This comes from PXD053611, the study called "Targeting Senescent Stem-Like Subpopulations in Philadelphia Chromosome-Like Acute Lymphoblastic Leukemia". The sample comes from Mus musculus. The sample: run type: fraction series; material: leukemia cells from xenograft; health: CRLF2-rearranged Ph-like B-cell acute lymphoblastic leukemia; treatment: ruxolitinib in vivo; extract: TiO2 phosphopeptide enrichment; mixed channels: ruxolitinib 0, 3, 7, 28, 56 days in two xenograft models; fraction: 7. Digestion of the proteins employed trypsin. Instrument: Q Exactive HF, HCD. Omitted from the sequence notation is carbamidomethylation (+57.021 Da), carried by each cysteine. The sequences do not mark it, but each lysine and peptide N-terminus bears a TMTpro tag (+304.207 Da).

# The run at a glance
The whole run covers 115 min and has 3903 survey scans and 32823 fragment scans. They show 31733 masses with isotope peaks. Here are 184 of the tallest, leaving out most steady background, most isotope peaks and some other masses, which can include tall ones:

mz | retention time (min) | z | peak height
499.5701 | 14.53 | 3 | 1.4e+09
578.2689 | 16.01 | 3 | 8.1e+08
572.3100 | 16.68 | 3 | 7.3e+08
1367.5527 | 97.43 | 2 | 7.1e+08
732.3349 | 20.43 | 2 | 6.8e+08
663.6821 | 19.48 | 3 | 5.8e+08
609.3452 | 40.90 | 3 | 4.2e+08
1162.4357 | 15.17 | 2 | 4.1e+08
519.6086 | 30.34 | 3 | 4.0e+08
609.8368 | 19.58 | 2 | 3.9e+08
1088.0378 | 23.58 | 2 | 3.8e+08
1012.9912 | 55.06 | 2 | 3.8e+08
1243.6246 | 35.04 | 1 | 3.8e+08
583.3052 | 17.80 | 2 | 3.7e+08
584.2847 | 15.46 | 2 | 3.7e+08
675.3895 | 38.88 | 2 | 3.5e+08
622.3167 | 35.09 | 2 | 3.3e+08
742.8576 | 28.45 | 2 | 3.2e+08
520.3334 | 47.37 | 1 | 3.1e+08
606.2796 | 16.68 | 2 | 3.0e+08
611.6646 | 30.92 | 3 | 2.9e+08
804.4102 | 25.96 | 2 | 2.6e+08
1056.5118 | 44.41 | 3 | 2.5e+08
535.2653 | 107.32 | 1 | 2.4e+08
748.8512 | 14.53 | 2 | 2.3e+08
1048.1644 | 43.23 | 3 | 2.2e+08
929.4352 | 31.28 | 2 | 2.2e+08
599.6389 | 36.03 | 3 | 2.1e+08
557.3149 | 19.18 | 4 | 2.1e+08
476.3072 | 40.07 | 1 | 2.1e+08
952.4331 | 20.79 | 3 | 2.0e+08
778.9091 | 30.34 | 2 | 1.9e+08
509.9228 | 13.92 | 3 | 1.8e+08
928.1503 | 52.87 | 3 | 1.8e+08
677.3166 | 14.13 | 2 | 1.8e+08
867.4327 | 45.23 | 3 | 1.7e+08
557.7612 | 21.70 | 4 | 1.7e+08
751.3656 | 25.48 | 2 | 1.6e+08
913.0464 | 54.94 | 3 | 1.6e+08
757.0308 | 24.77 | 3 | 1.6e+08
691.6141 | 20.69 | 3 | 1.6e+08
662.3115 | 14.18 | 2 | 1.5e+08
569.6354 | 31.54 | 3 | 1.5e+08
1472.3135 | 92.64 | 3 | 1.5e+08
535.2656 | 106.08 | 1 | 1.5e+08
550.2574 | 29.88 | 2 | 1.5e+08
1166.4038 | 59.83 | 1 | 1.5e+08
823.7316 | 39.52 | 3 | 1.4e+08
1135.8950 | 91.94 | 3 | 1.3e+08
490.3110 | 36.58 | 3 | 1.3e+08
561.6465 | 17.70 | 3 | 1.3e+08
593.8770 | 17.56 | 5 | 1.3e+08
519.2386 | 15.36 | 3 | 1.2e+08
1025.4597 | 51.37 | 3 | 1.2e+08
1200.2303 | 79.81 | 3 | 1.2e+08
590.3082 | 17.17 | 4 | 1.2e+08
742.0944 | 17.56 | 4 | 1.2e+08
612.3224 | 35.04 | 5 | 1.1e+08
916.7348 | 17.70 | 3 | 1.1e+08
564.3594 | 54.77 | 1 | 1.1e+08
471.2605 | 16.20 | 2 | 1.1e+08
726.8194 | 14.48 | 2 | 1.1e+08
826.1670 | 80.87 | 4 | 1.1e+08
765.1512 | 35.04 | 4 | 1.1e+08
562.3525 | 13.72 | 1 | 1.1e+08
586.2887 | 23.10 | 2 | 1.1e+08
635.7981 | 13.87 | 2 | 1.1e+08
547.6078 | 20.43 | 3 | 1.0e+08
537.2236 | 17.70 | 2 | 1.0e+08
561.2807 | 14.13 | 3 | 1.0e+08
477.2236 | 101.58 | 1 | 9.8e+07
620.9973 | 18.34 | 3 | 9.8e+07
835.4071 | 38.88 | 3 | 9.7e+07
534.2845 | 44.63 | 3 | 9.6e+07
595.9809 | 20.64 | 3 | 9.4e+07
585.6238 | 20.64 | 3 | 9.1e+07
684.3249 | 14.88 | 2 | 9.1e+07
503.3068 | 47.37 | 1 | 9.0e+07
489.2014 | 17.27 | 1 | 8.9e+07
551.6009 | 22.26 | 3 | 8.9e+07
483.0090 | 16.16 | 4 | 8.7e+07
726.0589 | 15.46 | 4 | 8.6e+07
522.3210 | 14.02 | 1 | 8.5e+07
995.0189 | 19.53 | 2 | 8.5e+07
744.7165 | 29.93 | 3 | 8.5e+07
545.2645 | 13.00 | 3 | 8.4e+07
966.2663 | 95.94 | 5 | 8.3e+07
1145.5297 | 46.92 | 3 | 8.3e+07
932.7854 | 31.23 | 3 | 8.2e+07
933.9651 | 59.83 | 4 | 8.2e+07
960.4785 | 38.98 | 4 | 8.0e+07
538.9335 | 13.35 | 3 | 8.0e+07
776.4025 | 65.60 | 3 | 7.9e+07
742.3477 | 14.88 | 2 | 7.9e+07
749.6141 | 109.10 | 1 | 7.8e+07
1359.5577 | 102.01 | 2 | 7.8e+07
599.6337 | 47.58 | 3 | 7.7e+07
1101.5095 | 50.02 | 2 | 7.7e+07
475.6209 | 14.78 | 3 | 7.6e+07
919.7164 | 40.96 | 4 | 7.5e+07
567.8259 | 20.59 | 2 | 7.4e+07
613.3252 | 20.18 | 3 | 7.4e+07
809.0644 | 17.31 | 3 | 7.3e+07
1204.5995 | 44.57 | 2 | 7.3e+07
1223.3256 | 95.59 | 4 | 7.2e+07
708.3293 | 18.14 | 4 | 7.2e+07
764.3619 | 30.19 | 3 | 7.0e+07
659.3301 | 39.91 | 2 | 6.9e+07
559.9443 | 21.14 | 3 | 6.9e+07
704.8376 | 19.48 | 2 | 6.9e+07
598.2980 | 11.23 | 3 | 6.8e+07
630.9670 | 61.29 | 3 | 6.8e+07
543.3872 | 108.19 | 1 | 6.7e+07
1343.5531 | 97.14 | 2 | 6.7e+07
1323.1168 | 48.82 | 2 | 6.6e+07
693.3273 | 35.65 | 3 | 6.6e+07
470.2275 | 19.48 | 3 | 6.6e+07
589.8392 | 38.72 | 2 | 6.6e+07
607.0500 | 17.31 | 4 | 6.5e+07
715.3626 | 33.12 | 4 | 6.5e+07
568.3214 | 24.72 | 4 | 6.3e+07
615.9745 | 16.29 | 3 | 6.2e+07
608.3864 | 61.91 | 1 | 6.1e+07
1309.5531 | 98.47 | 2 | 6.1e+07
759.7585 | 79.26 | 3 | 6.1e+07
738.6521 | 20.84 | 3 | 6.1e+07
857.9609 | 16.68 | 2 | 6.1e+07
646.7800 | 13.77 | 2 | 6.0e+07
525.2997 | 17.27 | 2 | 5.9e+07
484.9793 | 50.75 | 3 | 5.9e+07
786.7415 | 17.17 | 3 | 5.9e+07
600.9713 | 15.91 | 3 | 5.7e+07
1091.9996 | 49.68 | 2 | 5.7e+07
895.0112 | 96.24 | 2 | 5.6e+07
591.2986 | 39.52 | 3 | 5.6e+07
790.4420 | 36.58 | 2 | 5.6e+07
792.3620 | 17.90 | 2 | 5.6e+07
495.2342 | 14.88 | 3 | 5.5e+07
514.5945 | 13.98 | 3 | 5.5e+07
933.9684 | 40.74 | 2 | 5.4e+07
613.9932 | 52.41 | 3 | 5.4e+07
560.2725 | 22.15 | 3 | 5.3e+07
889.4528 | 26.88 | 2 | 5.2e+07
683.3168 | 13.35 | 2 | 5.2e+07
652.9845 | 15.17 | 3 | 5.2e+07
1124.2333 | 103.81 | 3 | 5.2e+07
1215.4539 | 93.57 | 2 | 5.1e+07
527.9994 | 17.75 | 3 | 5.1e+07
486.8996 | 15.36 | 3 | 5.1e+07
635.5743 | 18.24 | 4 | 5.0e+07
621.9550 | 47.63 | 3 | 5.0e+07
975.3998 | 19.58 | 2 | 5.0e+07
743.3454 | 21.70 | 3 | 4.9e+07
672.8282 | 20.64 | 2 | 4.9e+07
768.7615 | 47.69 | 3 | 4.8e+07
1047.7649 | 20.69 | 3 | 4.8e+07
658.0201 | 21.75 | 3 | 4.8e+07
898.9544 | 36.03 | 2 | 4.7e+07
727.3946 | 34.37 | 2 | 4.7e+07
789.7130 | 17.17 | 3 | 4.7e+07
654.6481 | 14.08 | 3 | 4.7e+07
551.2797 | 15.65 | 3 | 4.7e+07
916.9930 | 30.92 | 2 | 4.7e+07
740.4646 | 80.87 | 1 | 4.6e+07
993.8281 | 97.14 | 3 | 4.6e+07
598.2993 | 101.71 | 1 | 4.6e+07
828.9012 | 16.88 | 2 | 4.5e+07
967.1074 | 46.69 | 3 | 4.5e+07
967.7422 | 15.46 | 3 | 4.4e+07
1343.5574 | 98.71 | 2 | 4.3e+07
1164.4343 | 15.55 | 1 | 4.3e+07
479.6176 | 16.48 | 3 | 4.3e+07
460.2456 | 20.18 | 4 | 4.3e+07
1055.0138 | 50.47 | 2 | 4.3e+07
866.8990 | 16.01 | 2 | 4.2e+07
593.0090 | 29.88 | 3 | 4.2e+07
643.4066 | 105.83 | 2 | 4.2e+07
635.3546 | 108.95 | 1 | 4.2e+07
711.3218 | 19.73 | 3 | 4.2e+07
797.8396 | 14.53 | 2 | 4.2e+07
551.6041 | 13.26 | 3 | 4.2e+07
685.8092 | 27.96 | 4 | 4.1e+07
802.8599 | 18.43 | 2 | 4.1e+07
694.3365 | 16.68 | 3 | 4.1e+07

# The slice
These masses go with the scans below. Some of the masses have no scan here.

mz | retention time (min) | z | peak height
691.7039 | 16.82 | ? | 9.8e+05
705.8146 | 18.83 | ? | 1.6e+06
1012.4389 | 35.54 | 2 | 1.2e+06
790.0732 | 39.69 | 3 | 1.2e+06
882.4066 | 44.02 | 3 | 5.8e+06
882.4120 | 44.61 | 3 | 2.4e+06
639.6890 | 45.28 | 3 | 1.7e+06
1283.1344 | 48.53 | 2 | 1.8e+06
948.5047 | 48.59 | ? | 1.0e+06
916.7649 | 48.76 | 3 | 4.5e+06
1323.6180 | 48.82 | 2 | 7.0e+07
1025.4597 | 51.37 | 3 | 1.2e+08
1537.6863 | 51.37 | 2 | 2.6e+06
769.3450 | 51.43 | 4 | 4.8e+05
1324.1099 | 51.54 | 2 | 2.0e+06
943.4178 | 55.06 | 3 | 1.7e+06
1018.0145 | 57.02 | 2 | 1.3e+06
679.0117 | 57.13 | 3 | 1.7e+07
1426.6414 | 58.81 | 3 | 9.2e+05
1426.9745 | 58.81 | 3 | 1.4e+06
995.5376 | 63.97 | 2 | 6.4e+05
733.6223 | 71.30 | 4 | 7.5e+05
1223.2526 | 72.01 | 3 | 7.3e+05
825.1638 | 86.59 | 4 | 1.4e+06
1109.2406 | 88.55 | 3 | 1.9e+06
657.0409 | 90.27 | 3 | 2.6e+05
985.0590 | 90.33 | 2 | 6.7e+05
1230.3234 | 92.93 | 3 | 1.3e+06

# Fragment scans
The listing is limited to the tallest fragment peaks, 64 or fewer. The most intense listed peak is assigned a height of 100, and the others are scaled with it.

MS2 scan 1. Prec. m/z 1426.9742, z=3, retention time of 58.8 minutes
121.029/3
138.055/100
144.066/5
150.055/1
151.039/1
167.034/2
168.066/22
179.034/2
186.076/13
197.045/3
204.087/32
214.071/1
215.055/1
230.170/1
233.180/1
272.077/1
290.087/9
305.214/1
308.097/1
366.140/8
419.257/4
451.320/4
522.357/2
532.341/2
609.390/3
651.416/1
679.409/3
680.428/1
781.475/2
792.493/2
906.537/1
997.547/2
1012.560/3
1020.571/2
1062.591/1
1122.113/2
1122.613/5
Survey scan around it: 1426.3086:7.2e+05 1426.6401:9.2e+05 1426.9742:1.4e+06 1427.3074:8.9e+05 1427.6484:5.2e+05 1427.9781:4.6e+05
Suggested sequence: NLFLN[Glycan:HexNAc4Hex5NeuGc2]HSETASAK with an M+2 precursor (prob. 90%)
Marked peaks:
451.32: y1 +K
522.36: y2 +A
609.39: y3 +S
680.43: y4 +A
781.48: y5 +T
997.55: y7 +SE
419.26: b1 +N
532.34: b2 +L
679.41: b3 +F
792.49: b4 +L
906.54: b5 +N
651.42: a3
138.06: HexNAc fragment oxonium
144.07: HexNAc fragment oxonium
168.07: HexNAc-2H2O oxonium
186.08: HexNAc-H2O oxonium
204.09: HexNAc oxonium
290.09: NeuGc-H2O oxonium
308.10: NeuGc oxonium
366.14: HexHexNAc oxonium
1020.57: Y0²⁺
1122.11: Y1²⁺
305.21: tag ion
1122.61: Y1²⁺ iso1

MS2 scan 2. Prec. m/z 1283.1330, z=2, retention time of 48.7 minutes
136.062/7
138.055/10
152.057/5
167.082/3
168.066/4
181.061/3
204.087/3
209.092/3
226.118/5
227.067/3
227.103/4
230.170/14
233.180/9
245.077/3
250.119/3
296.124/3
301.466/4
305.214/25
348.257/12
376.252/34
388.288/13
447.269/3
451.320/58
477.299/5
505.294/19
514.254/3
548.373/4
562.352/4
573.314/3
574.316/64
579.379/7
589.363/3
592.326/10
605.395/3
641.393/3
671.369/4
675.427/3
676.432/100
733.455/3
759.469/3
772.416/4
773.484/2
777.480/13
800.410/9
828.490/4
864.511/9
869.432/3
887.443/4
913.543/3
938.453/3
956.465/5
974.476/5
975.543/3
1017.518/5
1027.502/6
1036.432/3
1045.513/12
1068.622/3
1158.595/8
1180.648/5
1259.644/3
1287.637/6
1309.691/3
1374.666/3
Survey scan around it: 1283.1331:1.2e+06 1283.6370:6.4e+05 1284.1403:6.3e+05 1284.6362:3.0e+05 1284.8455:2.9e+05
Suggested sequence: AES[Phospho]PETSAVESTQSTPQK (prob. 90%); or AESPETS[Phospho]AVESTQSTPQK (prob. 5%)
Too few site-determining ions to place the modification firmly.
Marked peaks for the leading candidate:
451.32: y1 +K
579.38: y2 +Q
676.43: y3 +P
777.48: y4 +T
864.51: y5 +S
1180.65: y8 +STQ
1309.69: y9 +E
376.25: b1 +A
505.29: b2 +E
562.35: y2-NH3
759.47: y4-H2O
975.54: y6-NH3
574.32: b3-H3PO4
671.37: b4-H3PO4
800.41: b5-H3PO4
1158.60: b9-H3PO4
1287.64: b10-H3PO4
1374.67: b11-H3PO4
348.26: a1
477.30: a2
209.09: internal PE-H2O
226.12: internal PQ
227.10: internal PE
305.21: tag ion

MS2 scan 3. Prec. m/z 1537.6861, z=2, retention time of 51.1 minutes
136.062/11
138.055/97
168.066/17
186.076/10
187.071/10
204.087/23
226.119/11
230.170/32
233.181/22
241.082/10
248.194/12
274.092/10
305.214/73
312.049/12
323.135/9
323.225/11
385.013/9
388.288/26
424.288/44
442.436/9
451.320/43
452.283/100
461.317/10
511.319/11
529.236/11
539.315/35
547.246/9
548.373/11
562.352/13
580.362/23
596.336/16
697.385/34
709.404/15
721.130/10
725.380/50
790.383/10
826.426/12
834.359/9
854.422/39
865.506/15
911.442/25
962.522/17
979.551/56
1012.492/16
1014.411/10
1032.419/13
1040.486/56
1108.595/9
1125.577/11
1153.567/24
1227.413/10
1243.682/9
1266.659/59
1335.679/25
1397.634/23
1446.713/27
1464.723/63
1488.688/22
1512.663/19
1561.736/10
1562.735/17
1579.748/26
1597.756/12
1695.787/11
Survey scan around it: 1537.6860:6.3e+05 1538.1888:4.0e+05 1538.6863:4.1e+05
Suggested sequence: FSGEEGEIEDDES[Phospho]GTENREEK (prob. 95%)
Marked peaks:
451.32: y1 +K
580.36: y2 +E
709.40: y3 +E
865.51: y4 +R
979.55: y5 +N
1108.60: y6 +E
1266.66: y8 +GT
452.28: b1 +F
539.32: b2 +S
596.34: b3 +G
725.38: b4 +E
854.42: b5 +E
911.44: b6 +G
1040.49: b7 +E
1153.57: b8 +I
1397.63: b10 +ED
1512.66: b11 +D
562.35: y2-H2O
962.52: y5-NH3
1335.68: y9-H3PO4
1464.72: y10-H3PO4
1579.75: y11-H3PO4
790.38: y11-H3PO4²⁺
424.29: a1
511.32: a2
697.39: a4
826.43: a5
1012.49: a7
1125.58: a8
1488.69: p-H3PO4²⁺
187.07: internal GE
529.24: internal ENRE
305.21: tag ion

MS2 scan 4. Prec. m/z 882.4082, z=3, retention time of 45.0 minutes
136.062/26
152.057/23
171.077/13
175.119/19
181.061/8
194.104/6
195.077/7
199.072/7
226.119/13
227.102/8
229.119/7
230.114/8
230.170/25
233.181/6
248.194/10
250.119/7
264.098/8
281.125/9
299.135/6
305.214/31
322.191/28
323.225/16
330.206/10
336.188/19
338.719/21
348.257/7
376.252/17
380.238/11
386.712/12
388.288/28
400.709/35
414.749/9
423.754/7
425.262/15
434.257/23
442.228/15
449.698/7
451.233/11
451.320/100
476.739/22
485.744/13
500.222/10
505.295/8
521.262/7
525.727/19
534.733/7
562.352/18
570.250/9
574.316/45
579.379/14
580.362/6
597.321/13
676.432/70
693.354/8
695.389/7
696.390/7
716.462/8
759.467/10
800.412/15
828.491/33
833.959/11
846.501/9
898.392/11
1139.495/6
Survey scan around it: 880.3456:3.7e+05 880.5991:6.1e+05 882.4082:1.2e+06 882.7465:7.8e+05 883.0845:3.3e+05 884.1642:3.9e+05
Compared with scan 2, this peptide measures about 79.95 Da heavier. The peaks in common include scan 2's b1, b2, y1, y2 and y3.
Suggested sequence: AES[Phospho]PETSAVESTQST[Phospho]PQK (prob. 60%); or AES[Phospho]PETS[Phospho]AVESTQSTPQK (prob. 30%)
Too few site-determining ions to place the modification firmly.
Marked peaks for the leading candidate:
451.32: y1 +K
579.38: y2 +Q
676.43: y3 +P
338.72: y3²⁺
376.25: b1 +A
505.30: b2 +E
898.39: b5 +S[Phospho]PE
562.35: y2-NH3
330.21: y3-NH3²⁺
759.47: y4-H3PO4
380.24: y4-H3PO4²⁺
846.50: y5-H3PO4
423.75: y5-H3PO4²⁺
574.32: b3-H3PO4
800.41: b5-H3PO4
1139.50: b8-H2O
348.26: a1
305.21: tag ion

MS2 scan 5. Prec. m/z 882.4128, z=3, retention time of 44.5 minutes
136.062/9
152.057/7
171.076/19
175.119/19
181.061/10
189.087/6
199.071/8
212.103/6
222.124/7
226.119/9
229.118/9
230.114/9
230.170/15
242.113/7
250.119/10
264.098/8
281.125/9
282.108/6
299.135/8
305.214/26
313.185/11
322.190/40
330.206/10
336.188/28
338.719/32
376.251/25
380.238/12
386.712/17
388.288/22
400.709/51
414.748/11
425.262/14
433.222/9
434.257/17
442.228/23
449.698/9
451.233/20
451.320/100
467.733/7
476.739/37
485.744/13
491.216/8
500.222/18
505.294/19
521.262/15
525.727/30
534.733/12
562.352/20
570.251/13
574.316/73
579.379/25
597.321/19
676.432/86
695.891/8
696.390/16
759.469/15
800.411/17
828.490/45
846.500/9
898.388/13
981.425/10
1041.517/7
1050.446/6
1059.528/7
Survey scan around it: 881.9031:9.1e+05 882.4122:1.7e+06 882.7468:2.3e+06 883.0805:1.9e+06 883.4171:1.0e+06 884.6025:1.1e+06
Against scan 2, the neutral mass is about 79.97 Da heavier. Recurring here: that scan's b1, b2, y1, y2 and y3.
Suggested sequence: AES[Phospho]PETSAVESTQST[Phospho]PQK (prob. 95%)
Marked peaks:
451.32: y1 +K
579.38: y2 +Q
676.43: y3 +P
338.72: y3²⁺
376.25: b1 +A
505.29: b2 +E
898.39: b5 +S[Phospho]PE
562.35: y2-NH3
330.21: y3-NH3²⁺
759.47: y4-H3PO4
380.24: y4-H3PO4²⁺
846.50: y5-H3PO4
574.32: b3-H3PO4
800.41: b5-H3PO4
981.43: b6-H2O
1059.53: b8-H3PO4
305.21: tag ion

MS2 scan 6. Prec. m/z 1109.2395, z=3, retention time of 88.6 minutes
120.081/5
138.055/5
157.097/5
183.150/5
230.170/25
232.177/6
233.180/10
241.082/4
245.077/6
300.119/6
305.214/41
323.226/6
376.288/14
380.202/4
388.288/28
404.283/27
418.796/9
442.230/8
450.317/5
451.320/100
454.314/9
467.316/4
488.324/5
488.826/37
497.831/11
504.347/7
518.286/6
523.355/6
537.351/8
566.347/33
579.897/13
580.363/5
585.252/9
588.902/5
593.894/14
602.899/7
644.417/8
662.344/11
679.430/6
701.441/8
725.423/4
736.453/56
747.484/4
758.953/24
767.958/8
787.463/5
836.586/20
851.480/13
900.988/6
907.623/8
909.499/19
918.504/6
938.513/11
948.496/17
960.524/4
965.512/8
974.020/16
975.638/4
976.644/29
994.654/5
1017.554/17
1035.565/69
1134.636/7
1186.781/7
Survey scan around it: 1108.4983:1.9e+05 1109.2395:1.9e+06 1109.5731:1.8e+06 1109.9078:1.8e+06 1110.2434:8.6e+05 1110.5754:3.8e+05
Suggested sequence: VKAS[Phospho]PITNDGEDEFVPSDGLDK (prob. 98%)
Marked peaks:
451.32: y1 +K
566.35: y2 +D
679.43: y3 +L
736.45: y4 +G
851.48: y5 +D
938.51: y6 +S
1035.57: y7 +P
518.29: y7²⁺
1134.64: y8 +V
404.28: b1 +V
836.59: b2 +K
418.80: b2²⁺
907.62: b3 +A
454.31: b3²⁺
1017.55: y7-H2O
976.64: b4-H3PO4
488.83: b4-H3PO4²⁺
537.35: b5-H3PO4²⁺
1186.78: b6-H3PO4
593.89: b6-H3PO4²⁺
644.42: b7-H3PO4²⁺
701.44: b8-H3PO4²⁺
758.95: b9-H3PO4²⁺
787.46: b10-H3PO4²⁺
909.50: b12-H3PO4²⁺
974.02: b13-H3PO4²⁺
376.29: a1
245.08: internal ED
300.12: internal PSD
504.35: internal KA
585.25: internal PSDGLD
120.08: immonium F
305.21: tag ion

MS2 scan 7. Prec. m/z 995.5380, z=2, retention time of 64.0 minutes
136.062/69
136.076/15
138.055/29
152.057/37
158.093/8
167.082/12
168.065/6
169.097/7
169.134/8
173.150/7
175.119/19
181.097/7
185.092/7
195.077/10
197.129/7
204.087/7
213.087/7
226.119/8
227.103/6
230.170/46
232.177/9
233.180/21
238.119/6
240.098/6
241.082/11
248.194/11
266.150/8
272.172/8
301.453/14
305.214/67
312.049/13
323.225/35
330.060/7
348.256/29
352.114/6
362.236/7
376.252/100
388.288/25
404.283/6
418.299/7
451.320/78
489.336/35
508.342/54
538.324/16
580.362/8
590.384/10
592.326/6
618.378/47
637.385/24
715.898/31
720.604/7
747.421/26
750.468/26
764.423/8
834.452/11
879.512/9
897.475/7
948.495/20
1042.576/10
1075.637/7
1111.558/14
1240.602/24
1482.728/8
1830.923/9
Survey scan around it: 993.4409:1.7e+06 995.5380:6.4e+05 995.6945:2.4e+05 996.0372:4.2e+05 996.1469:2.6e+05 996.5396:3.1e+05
Suggested sequence: ALEESNYELEGK (prob. 99%)
Marked peaks:
451.32: y1 +K
508.34: y2 +G
637.39: y3 +E
750.47: y4 +L
879.51: y5 +E
1042.58: y6 +Y
376.25: b1 +A
489.34: b2 +L
618.38: b3 +E
747.42: b4 +E
834.45: b5 +S
948.50: b6 +N
1111.56: b7 +Y
1240.60: b8 +E
1482.73: b10 +LE
348.26: a1
590.38: a3
136.08: immonium Y
305.21: tag ion

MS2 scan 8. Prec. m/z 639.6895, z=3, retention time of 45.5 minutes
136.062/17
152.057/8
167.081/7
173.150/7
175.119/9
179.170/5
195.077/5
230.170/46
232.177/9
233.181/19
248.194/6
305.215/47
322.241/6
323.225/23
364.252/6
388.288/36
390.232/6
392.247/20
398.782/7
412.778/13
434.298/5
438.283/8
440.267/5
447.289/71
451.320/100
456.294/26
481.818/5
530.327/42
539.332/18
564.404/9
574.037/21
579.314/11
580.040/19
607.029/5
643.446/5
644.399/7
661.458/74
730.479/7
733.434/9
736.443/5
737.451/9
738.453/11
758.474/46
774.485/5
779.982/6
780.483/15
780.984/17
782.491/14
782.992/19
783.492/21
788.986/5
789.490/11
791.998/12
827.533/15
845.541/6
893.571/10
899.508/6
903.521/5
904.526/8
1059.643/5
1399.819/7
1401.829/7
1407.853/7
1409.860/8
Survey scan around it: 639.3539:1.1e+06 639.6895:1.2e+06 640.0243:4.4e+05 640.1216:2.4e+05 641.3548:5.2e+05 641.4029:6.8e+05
Suggested sequence: SKS[Phospho]PS[Phospho]PLK with an M+1 precursor (prob. 99%)
Marked peaks:
451.32: y1 +K
564.40: y2 +L
661.46: y3 +P
392.25: b1 +S
412.78: b2²⁺ +K
434.30: y1-NH3
643.45: y3-H2O
730.48: y4-H3PO4
827.53: y5-H3PO4
893.57: b3-H3PO4
447.29: b3-H3PO4²⁺
579.31: b5-H3PO4²⁺
364.25: a1
305.22: tag ion

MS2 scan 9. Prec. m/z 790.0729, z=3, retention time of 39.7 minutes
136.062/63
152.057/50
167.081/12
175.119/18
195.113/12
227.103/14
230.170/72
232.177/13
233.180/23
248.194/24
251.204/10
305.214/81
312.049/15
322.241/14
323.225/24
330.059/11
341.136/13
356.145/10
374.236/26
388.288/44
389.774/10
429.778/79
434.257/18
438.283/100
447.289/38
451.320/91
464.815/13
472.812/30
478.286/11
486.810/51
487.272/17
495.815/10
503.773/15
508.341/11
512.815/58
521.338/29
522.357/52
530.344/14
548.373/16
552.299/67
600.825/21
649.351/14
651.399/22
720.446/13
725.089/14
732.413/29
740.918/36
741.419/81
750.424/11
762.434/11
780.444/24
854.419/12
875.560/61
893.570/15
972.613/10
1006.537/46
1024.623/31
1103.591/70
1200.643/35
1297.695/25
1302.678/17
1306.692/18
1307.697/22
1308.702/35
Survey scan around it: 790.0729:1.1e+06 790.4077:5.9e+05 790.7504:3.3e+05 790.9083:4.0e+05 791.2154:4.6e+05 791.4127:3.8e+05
Suggested sequence: S[Phospho]KS[Phospho]PPPPEEEAK (prob. 99%)
Marked peaks:
451.32: y1 +K
522.36: y2 +A
651.40: y3 +E
780.44: y4 +E
1006.54: y6 +PE
503.77: y6²⁺
1103.59: y7 +P
552.30: y7²⁺
1200.64: y8 +P
600.83: y8²⁺
1297.70: y9 +P
649.35: y9²⁺
762.43: y4-H2O
487.27: b3-H3PO4²⁺
356.15: internal PEE
305.21: tag ion

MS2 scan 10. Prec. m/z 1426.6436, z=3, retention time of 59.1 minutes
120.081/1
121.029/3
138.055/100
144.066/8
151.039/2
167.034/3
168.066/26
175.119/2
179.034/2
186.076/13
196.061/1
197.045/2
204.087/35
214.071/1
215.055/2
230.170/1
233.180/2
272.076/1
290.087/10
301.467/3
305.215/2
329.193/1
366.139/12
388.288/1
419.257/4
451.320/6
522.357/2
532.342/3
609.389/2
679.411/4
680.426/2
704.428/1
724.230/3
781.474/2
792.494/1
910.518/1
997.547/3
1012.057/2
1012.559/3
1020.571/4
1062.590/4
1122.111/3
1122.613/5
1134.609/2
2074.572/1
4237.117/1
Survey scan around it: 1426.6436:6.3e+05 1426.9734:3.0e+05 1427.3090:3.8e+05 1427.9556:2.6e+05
Suggested sequence: NLFLNHSETASAK, glycosylated (about 2238 Da of glycan, composition uncertain) (prob. 90%)
Marked peaks:
451.32: y1 +K
522.36: y2 +A
609.39: y3 +S
680.43: y4 +A
781.47: y5 +T
910.52: y6 +E
997.55: y7 +S
1134.61: y8 +H
419.26: b1 +N
532.34: b2 +L
679.41: b3 +F
792.49: b4 +L
138.06: HexNAc fragment oxonium
144.07: HexNAc fragment oxonium
168.07: HexNAc-2H2O oxonium
186.08: HexNAc-H2O oxonium
204.09: HexNAc oxonium
366.14: HexHexNAc oxonium
1020.57: Y0²⁺
1122.11: Y1²⁺
120.08: immonium F
305.22: tag ion
1122.61: Y1²⁺ iso1

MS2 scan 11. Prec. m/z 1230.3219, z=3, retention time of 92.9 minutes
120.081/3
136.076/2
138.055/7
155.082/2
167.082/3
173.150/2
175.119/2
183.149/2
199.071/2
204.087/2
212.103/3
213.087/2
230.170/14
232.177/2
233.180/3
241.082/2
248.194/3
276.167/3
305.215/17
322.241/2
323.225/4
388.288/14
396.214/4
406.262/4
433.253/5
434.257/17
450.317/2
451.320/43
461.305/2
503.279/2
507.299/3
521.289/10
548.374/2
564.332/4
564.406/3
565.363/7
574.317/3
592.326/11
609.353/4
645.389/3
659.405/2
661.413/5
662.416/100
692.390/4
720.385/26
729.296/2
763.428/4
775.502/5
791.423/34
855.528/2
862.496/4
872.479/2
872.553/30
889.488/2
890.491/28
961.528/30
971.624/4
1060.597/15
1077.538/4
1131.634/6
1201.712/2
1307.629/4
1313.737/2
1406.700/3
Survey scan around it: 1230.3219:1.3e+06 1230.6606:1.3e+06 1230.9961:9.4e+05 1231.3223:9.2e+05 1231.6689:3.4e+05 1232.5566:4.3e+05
Suggested sequence: ESAQAVAVALS[Phospho]PKESSEDTEVPLPNK (prob. 60%); or ESAQAVAVALSPKES[Phospho]SEDTEVPLPNK (prob. 20%); or ESAQAVAVALSPKESS[Phospho]EDTEVPLPNK (prob. 20%)
Too few site-determining ions to place the modification firmly.
Marked peaks for the leading candidate:
451.32: y1 +K
565.36: y2 +N
662.42: y3 +P
775.50: y4 +L
872.55: y5 +P
971.62: y6 +V
1201.71: y8 +TE
434.26: b1 +E
521.29: b2 +S
592.33: b3 +A
720.39: b4 +Q
791.42: b5 +A
890.49: b6 +V
961.53: b7 +A
1060.60: b8 +V
1131.63: b9 +A
645.39: y3-NH3
855.53: y5-NH3
503.28: b2-H2O
574.32: b3-H2O
872.48: b6-H2O
1313.74: b11-H3PO4
406.26: a1
564.33: a3
692.39: a4
763.43: a5
862.50: a6
212.10: internal PN
659.41: internal PKE
305.22: tag ion

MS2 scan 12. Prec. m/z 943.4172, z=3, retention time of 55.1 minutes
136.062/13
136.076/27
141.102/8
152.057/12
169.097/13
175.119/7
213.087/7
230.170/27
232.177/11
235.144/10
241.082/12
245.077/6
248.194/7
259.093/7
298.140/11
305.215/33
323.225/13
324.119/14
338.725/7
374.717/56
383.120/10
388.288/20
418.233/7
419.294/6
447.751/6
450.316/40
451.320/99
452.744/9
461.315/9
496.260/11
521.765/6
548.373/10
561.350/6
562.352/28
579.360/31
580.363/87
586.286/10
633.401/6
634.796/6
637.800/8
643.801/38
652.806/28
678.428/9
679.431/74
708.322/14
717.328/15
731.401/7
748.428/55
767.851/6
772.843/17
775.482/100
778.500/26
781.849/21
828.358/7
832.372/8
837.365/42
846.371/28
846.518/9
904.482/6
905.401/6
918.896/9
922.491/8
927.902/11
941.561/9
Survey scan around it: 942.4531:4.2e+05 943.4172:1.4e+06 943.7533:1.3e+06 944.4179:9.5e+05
Suggested sequence: RTADSSS[Phospho]S[Phospho]EDEEEYVVEK (prob. 45%); or RTADSS[Phospho]SS[Phospho]EDEEEYVVEK (prob. 40%); or RTADSS[Phospho]S[Phospho]SEDEEEYVVEK (prob. 5%)
Too few site-determining ions to place the modification firmly.
Marked peaks for the leading candidate:
451.32: y1 +K
580.36: y2 +E
679.43: y3 +V
778.50: y4 +V
941.56: y5 +Y
461.32: b1 +R
633.40: b3 +TA
748.43: b4 +D
374.72: b4²⁺
418.23: b5²⁺ +S
922.49: b6 +S
562.35: y2-H2O
731.40: b4-NH3
904.48: b6-H2O
452.74: b6-H2O²⁺
496.26: b7-H3PO4²⁺
241.08: internal EE-H2O
245.08: internal ED
259.09: internal EE
136.08: immonium Y
305.22: tag ion

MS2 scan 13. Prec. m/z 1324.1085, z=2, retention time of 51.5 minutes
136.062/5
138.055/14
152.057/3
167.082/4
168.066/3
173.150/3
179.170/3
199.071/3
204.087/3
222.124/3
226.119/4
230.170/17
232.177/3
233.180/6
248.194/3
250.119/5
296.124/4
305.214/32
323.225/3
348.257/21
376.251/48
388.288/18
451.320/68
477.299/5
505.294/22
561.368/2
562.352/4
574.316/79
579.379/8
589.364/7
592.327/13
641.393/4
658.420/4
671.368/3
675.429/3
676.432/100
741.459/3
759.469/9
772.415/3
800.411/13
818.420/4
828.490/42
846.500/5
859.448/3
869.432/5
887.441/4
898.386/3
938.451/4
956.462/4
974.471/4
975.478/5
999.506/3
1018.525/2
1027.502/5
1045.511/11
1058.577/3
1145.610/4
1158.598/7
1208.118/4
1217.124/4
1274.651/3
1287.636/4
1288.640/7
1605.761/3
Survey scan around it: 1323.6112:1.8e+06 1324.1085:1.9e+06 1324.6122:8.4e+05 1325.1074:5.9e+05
Suggested sequence: AES[Phospho]PETSAVESTQST[Phospho]PQK with an M+2 precursor (prob. 65%); or AESPET[Phospho]SAVESTQST[Phospho]PQK with an M+2 precursor (prob. 10%); or AESPETS[Phospho]AVESTQST[Phospho]PQK with an M+2 precursor (prob. 10%); or none of these (prob. 15%)
Too few site-determining ions to place the modification firmly.
Marked peaks for the leading candidate:
451.32: y1 +K
579.38: y2 +Q
676.43: y3 +P
376.25: b1 +A
505.29: b2 +E
898.39: b5 +S[Phospho]PE
561.37: y2-H2O
562.35: y2-NH3
658.42: y3-H2O
759.47: y4-H3PO4
846.50: y5-H3PO4
574.32: b3-H3PO4
671.37: b4-H3PO4
800.41: b5-H3PO4
1158.60: b9-H3PO4
1287.64: b10-H3PO4
348.26: a1
477.30: a2
226.12: internal PQ
305.21: tag ion
1288.64: b10-H3PO4 iso1

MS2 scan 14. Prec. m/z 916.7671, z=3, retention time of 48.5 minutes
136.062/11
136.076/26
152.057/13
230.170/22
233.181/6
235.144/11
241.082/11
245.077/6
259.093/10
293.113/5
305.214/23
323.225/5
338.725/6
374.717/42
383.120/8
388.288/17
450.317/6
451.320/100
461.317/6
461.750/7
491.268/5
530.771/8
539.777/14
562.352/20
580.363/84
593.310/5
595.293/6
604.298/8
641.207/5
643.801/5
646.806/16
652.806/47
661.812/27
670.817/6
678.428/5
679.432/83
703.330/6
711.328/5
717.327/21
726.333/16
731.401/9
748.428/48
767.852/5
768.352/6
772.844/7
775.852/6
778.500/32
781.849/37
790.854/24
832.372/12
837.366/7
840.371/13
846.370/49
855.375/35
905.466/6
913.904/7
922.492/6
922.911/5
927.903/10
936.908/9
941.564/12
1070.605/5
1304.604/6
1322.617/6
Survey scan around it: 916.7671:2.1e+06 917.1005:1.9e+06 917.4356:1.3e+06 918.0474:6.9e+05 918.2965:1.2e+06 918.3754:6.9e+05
Suggested sequence: RTADSSSS[Phospho]EDEEEYVVEK (prob. 65%); or RTADSSS[Phospho]SEDEEEYVVEK (prob. 35%)
Too few site-determining ions to place the modification firmly.
Marked peaks for the leading candidate:
451.32: y1 +K
580.36: y2 +E
679.43: y3 +V
778.50: y4 +V
941.56: y5 +Y
1070.61: y6 +E
913.90: y12²⁺
461.32: b1 +R
748.43: b4 +TAD
374.72: b4²⁺
922.49: b6 +SS
461.75: b6²⁺
562.35: y2-H2O
731.40: b4-NH3
905.47: b6-NH3
539.78: b8-H3PO4²⁺
604.30: b9-H3PO4²⁺
1322.62: b10-H3PO4
661.81: b10-H3PO4²⁺
726.33: b11-H3PO4²⁺
790.85: b12-H3PO4²⁺
855.38: b13-H3PO4²⁺
936.91: b14-H3PO4²⁺
241.08: internal EE-H2O
245.08: internal ED
259.09: internal EE
293.11: internal EY
136.08: immonium Y
305.21: tag ion

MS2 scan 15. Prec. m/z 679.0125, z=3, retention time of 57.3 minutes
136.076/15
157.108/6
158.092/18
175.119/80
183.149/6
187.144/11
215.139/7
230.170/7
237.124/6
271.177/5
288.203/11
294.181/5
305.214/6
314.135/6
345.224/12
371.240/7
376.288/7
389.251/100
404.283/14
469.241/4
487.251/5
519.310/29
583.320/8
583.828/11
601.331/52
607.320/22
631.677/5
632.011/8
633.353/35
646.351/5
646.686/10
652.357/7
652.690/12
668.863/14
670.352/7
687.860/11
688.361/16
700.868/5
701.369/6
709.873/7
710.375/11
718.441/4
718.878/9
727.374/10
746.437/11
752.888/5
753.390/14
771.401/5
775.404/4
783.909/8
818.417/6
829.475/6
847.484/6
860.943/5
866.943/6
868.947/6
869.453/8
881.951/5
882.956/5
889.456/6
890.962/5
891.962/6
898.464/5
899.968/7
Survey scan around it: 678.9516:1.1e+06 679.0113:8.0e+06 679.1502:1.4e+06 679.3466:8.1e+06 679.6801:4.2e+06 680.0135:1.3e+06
Suggested sequence: VDNLTYRTS[Phospho]PDTLR (prob. 75%); or VDNLTYRT[Phospho]SPDTLR (prob. 20%)
Too few site-determining ions to place the modification firmly.
Marked peaks for the leading candidate:
175.12: y1 +R
288.20: y2 +L
389.25: y3 +T
601.33: y5 +PD
404.28: b1 +V
519.31: b2 +D
633.35: b3 +N
746.44: b4 +L
847.48: b5 +T
583.83: b7²⁺ +YR
157.11: y1-H2O
158.09: y1-NH3
271.18: y2-NH3
371.24: y3-H2O
487.25: y4-NH3
583.32: y5-H2O
670.35: y6-H3PO4
771.40: y7-H3PO4
709.87: y12-H3PO4²⁺
829.48: b5-H2O
668.86: b9-H3PO4²⁺
376.29: a1
718.44: a4
646.35: p-H3PO4³⁺
187.14: internal LT-CO
215.14: internal LT
314.14: internal PDT
136.08: immonium Y
305.21: tag ion
646.69: p-H3PO4³⁺ iso1
710.38: y12-H3PO4²⁺ iso1

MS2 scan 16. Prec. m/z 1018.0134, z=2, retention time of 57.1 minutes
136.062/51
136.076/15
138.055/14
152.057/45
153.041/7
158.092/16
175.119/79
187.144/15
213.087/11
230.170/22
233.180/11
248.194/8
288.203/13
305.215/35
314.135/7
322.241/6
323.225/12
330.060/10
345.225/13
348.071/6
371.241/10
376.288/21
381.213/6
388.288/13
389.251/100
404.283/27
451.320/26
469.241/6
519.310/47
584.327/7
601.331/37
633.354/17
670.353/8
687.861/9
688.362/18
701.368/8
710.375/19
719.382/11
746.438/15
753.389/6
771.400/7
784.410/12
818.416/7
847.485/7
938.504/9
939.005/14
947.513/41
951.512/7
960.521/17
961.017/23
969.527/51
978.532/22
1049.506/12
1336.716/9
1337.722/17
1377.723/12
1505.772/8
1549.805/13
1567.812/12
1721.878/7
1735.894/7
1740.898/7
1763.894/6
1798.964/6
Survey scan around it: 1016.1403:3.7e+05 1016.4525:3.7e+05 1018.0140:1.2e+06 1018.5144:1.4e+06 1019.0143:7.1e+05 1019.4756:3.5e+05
Suggested sequence: VDNLTYRTS[Phospho]PDTLR (prob. 60%); or VDNLTYRT[Phospho]SPDTLR (prob. 35%)
Too few site-determining ions to place the modification firmly.
Marked peaks for the leading candidate:
175.12: y1 +R
288.20: y2 +L
389.25: y3 +T
601.33: y5 +PD
404.28: b1 +V
519.31: b2 +D
633.35: b3 +N
746.44: b4 +L
847.49: b5 +T
158.09: y1-NH3
371.24: y3-H2O
670.35: y6-H3PO4
771.40: y7-H3PO4
1336.72: b9-H3PO4
376.29: a1
314.14: internal PDT
136.08: immonium Y
305.22: tag ion

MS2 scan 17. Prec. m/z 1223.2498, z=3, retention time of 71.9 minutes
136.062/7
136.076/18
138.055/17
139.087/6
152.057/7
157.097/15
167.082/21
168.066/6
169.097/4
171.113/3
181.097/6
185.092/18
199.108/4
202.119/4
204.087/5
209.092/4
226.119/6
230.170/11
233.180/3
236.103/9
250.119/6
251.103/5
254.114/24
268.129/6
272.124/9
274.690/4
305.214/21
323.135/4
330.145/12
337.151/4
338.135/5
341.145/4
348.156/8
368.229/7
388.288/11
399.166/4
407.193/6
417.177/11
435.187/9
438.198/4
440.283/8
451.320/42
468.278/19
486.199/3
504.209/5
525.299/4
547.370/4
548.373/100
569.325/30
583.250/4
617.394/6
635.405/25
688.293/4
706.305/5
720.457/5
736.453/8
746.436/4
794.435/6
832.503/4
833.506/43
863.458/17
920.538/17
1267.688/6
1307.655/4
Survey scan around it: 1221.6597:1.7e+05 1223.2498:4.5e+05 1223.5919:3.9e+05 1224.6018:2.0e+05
Suggested sequence: YTPQS[Phospho]PTYTPSSPSYSPSSPSYSPTSPK with an M+1 precursor (prob. 55%); or YTPQSPTYT[Phospho]PSSPSYSPSSPSYSPTSPK with an M+1 precursor (prob. 5%); or YTPQSPTYTPSSPSYS[Phospho]PSSPSYSPTSPK with an M+1 precursor (prob. 5%); or YTPQSPTYTPSS[Phospho]PSYSPSSPSYSPTSPK with an M+1 precursor (prob. 5%); or none of these (prob. 30%)
Too few site-determining ions to place the modification firmly.
Marked peaks for the leading candidate:
451.32: y1 +K
548.37: y2 +P
274.69: y2²⁺
635.41: y3 +S
736.45: y4 +T
833.51: y5 +P
920.54: y6 +S
1267.69: y9 +PSY
468.28: b1 +Y
569.33: b2 +T
794.44: b4 +PQ
617.39: y3-H2O
863.46: b5-H3PO4
440.28: a1
157.10: internal PS-CO
167.08: internal PS-H2O
171.11: internal TP-CO
181.10: internal TP-H2O
185.09: internal PS
199.11: internal TP
226.12: internal PQ
251.10: internal SY
254.11: internal PSS-H2O
272.12: internal PSS
330.15: internal PSY-H2O
338.14: internal SYS
348.16: internal PSY
435.19: internal SPSY
136.08: immonium Y
305.21: tag ion

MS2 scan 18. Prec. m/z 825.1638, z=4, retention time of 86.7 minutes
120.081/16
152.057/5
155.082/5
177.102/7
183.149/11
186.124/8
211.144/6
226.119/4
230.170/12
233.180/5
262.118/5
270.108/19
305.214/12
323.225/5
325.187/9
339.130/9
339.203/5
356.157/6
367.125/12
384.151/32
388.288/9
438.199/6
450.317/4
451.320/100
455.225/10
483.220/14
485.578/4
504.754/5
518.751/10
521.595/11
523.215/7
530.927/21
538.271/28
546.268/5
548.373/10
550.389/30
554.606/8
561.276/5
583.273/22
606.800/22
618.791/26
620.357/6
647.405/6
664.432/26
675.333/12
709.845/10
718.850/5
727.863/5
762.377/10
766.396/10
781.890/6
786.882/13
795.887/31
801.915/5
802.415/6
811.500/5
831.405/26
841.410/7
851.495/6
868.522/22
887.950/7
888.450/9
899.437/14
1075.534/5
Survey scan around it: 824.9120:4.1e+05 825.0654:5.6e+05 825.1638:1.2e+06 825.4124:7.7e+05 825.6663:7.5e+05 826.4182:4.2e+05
Suggested sequence: no peptide assigned

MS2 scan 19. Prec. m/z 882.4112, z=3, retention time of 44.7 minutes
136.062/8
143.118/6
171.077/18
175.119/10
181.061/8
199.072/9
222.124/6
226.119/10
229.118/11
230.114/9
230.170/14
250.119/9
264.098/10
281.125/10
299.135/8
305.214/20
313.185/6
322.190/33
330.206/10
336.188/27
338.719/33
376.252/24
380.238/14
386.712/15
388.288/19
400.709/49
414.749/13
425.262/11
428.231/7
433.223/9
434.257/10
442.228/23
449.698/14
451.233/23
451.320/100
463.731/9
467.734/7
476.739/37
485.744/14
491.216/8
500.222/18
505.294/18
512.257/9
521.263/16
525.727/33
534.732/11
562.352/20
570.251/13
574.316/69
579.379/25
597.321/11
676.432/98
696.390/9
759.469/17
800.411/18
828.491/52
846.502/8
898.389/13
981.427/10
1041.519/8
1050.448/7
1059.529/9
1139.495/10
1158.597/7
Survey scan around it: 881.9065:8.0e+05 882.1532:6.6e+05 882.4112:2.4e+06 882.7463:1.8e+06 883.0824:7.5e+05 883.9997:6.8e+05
The same precursor as scan 5 and at about the same time. The peaks in common include scan 5's b1, b2, b5, y1, y2, y3 and y3²⁺.
Suggested sequence: AES[Phospho]PETSAVESTQST[Phospho]PQK (prob. 95%)
Marked peaks:
451.32: y1 +K
579.38: y2 +Q
676.43: y3 +P
338.72: y3²⁺
376.25: b1 +A
505.29: b2 +E
898.39: b5 +S[Phospho]PE
562.35: y2-NH3
330.21: y3-NH3²⁺
759.47: y4-H3PO4
380.24: y4-H3PO4²⁺
846.50: y5-H3PO4
574.32: b3-H3PO4
800.41: b5-H3PO4
981.43: b6-H2O
1059.53: b8-H3PO4
1139.50: b8-H2O
1158.60: b9-H3PO4
226.12: internal PQ
229.12: internal VE
230.11: internal TQ
305.21: tag ion

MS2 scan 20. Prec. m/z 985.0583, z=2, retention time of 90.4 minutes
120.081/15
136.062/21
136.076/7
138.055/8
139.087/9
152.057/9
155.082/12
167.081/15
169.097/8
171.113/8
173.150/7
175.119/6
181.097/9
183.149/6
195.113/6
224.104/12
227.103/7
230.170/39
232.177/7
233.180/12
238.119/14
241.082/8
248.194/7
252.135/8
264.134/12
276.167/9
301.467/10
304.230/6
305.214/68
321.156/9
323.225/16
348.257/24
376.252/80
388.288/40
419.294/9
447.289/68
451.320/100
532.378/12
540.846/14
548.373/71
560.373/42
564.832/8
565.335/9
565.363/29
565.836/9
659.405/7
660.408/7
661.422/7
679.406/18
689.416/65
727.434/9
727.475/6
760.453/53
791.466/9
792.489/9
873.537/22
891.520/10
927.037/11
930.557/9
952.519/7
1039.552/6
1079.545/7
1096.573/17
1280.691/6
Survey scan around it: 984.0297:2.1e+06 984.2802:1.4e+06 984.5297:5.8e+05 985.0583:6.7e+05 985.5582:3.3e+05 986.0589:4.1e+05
Suggested sequence: AALEALGSCLNNK (prob. 99%)
Marked peaks:
451.32: y1 +K
565.36: y2 +N
679.41: y3 +N
792.49: y4 +L
952.52: y5 +C
1039.55: y6 +S
1096.57: y7 +G
1280.69: y9 +AL
376.25: b1 +A
447.29: b2 +A
560.37: b3 +L
689.42: b4 +E
760.45: b5 +A
873.54: b6 +L
930.56: b7 +G
1079.55: y7-NH3
348.26: a1
419.29: a2
532.38: a3
661.42: a4
171.11: internal LG
305.21: tag ion

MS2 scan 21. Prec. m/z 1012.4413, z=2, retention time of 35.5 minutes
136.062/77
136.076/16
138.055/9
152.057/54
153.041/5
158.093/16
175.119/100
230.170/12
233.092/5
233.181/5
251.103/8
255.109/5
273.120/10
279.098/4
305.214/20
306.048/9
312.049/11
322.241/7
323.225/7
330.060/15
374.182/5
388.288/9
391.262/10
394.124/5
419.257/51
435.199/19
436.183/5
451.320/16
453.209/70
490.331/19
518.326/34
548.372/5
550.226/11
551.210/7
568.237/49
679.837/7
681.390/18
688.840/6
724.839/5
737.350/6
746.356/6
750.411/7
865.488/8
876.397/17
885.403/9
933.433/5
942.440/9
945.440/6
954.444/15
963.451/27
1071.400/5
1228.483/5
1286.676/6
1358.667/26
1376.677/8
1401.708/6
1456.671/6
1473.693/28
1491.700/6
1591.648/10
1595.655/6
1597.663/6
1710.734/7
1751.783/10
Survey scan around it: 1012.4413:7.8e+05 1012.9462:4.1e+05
Suggested sequence: NVYS[Phospho]SSRYDDYDR (prob. 35%); or NVYSSS[Phospho]RYDDYDR (prob. 30%); or NVYSS[Phospho]SRYDDYDR (prob. 30%)
Too few site-determining ions to place the modification firmly.
Marked peaks for the leading candidate:
175.12: y1 +R
453.21: y3 +YD
568.24: y4 +D
419.26: b1 +N
518.33: b2 +V
681.39: b3 +Y
158.09: y1-NH3
273.12: y2-NH3
435.20: y3-H2O
436.18: y3-NH3
550.23: y4-H2O
551.21: y4-NH3
750.41: b4-H3PO4
1358.67: b9-H3PO4
679.84: b9-H3PO4²⁺
1473.69: b10-H3PO4
737.35: b10-H3PO4²⁺
1751.78: b12-H3PO4
876.40: b12-H3PO4²⁺
391.26: a1
490.33: a2
963.45: p-H3PO4²⁺
251.10: internal YD-CO
279.10: internal YD
394.12: internal YDD
136.08: immonium Y
305.21: tag ion

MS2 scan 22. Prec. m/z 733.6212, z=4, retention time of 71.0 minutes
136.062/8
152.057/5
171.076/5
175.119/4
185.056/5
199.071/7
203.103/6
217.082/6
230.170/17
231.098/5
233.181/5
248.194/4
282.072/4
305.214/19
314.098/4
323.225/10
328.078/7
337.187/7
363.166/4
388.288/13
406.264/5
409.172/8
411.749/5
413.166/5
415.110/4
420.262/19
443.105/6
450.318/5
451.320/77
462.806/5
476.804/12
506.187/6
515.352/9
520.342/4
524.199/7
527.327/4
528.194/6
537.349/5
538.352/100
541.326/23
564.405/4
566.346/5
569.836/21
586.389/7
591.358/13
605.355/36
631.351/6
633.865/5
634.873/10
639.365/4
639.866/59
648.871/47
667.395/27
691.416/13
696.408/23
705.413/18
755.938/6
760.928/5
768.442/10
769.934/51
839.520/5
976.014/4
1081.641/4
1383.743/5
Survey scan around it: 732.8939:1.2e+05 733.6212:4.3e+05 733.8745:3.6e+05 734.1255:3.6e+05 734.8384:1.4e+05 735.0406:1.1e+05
Suggested sequence: RQLHIEGASLELS[Phospho]DDDTESK (prob. 90%); or RQLHIEGAS[Phospho]LELSDDDTESK (prob. 5%)
Too few site-determining ions to place the modification firmly.
Marked peaks for the leading candidate:
451.32: y1 +K
538.35: y2 +S
667.40: y3 +E
768.44: y4 +T
839.52: b4
420.26: b4²⁺
476.80: b5²⁺ +I
1081.64: b6 +E
541.33: b6²⁺
569.84: b7²⁺ +G
605.36: b8²⁺ +A
648.87: b9²⁺ +S
705.41: b10²⁺ +L
769.93: b11²⁺ +E
520.34: y2-H2O
411.75: b4-NH3²⁺
639.87: b9-H2O²⁺
696.41: b10-H2O²⁺
760.93: b11-H2O²⁺
976.01: b15-H3PO4²⁺
199.07: internal DT-H2O
203.10: internal TE-CO
217.08: internal DT
231.10: internal TE
305.21: tag ion

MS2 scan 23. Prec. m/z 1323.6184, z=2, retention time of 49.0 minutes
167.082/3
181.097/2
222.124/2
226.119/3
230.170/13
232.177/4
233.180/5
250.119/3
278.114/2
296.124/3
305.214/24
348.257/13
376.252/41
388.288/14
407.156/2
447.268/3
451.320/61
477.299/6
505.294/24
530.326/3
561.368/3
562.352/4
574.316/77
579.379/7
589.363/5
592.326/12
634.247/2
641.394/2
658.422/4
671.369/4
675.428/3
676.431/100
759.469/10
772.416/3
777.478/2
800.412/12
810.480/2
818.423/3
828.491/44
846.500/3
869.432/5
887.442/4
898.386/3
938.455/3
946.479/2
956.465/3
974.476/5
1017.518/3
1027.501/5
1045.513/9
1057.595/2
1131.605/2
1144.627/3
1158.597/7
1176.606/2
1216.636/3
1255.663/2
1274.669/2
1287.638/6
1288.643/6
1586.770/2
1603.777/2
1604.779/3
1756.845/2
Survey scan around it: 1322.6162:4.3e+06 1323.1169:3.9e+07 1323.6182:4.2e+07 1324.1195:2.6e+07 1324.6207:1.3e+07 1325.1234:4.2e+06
Suggested sequence: AES[Phospho]PETSAVESTQS[Phospho]TPQK with an M+1 precursor (prob. 50%); or AES[Phospho]PETSAVESTQST[Phospho]PQK with an M+1 precursor (prob. 30%); or none of these (prob. 20%)
Too few site-determining ions to place the modification firmly.
Marked peaks for the leading candidate:
451.32: y1 +K
579.38: y2 +Q
676.43: y3 +P
777.48: y4 +T
376.25: b1 +A
505.29: b2 +E
898.39: b5 +S[Phospho]PE
561.37: y2-H2O
562.35: y2-NH3
658.42: y3-H2O
759.47: y4-H2O
846.50: y5-H3PO4
574.32: b3-H3PO4
671.37: b4-H3PO4
800.41: b5-H3PO4
1158.60: b9-H3PO4
1287.64: b10-H3PO4
1603.78: b13-H3PO4
348.26: a1
477.30: a2
226.12: internal PQ
305.21: tag ion
1288.64: b10-H3PO4 iso1
1604.78: b13-H3PO4 iso1

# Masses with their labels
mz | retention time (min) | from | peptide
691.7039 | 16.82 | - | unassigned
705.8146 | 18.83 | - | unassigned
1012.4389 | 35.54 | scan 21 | NVYS[Phospho]SSRYDDYDR (site uncertain)
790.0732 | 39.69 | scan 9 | S[Phospho]KS[Phospho]PPPPEEEAK
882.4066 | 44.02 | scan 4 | AES[Phospho]PETSAVESTQST[Phospho]PQK (site uncertain)
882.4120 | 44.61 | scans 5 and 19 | AES[Phospho]PETSAVESTQST[Phospho]PQK
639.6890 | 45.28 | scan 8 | SKS[Phospho]PS[Phospho]PLK with an M+1 precursor
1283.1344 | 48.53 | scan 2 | AES[Phospho]PETSAVESTQSTPQK (site uncertain)
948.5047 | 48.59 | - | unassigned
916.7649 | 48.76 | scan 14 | RTADSSSS[Phospho]EDEEEYVVEK (site uncertain)
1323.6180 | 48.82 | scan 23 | AES[Phospho]PETSAVESTQS[Phospho]TPQK with an M+1 precursor (only a guess)
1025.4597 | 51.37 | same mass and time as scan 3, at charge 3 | FSGEEGEIEDDES[Phospho]GTENREEK
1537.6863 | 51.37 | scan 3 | FSGEEGEIEDDES[Phospho]GTENREEK
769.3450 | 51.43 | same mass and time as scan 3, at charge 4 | FSGEEGEIEDDES[Phospho]GTENREEK
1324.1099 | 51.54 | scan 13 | AES[Phospho]PETSAVESTQST[Phospho]PQK with an M+2 precursor (site uncertain)
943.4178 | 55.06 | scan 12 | RTADSSS[Phospho]S[Phospho]EDEEEYVVEK (site uncertain)
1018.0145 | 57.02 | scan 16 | VDNLTYRTS[Phospho]PDTLR (site uncertain)
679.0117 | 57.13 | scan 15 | VDNLTYRTS[Phospho]PDTLR (site uncertain)
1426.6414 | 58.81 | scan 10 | NLFLNHSETASAK carrying about 2238 Da of N-glycan of unsettled composition
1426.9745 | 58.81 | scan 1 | NLFLN[Glycan:HexNAc4Hex5NeuGc2]HSETASAK with an M+2 precursor
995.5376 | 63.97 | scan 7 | ALEESNYELEGK
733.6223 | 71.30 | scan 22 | RQLHIEGASLELS[Phospho]DDDTESK (site uncertain)
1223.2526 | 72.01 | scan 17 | YTPQS[Phospho]PTYTPSSPSYSPSSPSYSPTSPK with an M+1 precursor (uncertain)
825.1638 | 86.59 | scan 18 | unassigned
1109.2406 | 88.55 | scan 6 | VKAS[Phospho]PITNDGEDEFVPSDGLDK
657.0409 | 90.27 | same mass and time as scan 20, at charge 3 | AALEALGSCLNNK
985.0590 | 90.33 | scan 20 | AALEALGSCLNNK
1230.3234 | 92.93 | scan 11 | ESAQAVAVALS[Phospho]PKESSEDTEVPLPNK (site uncertain)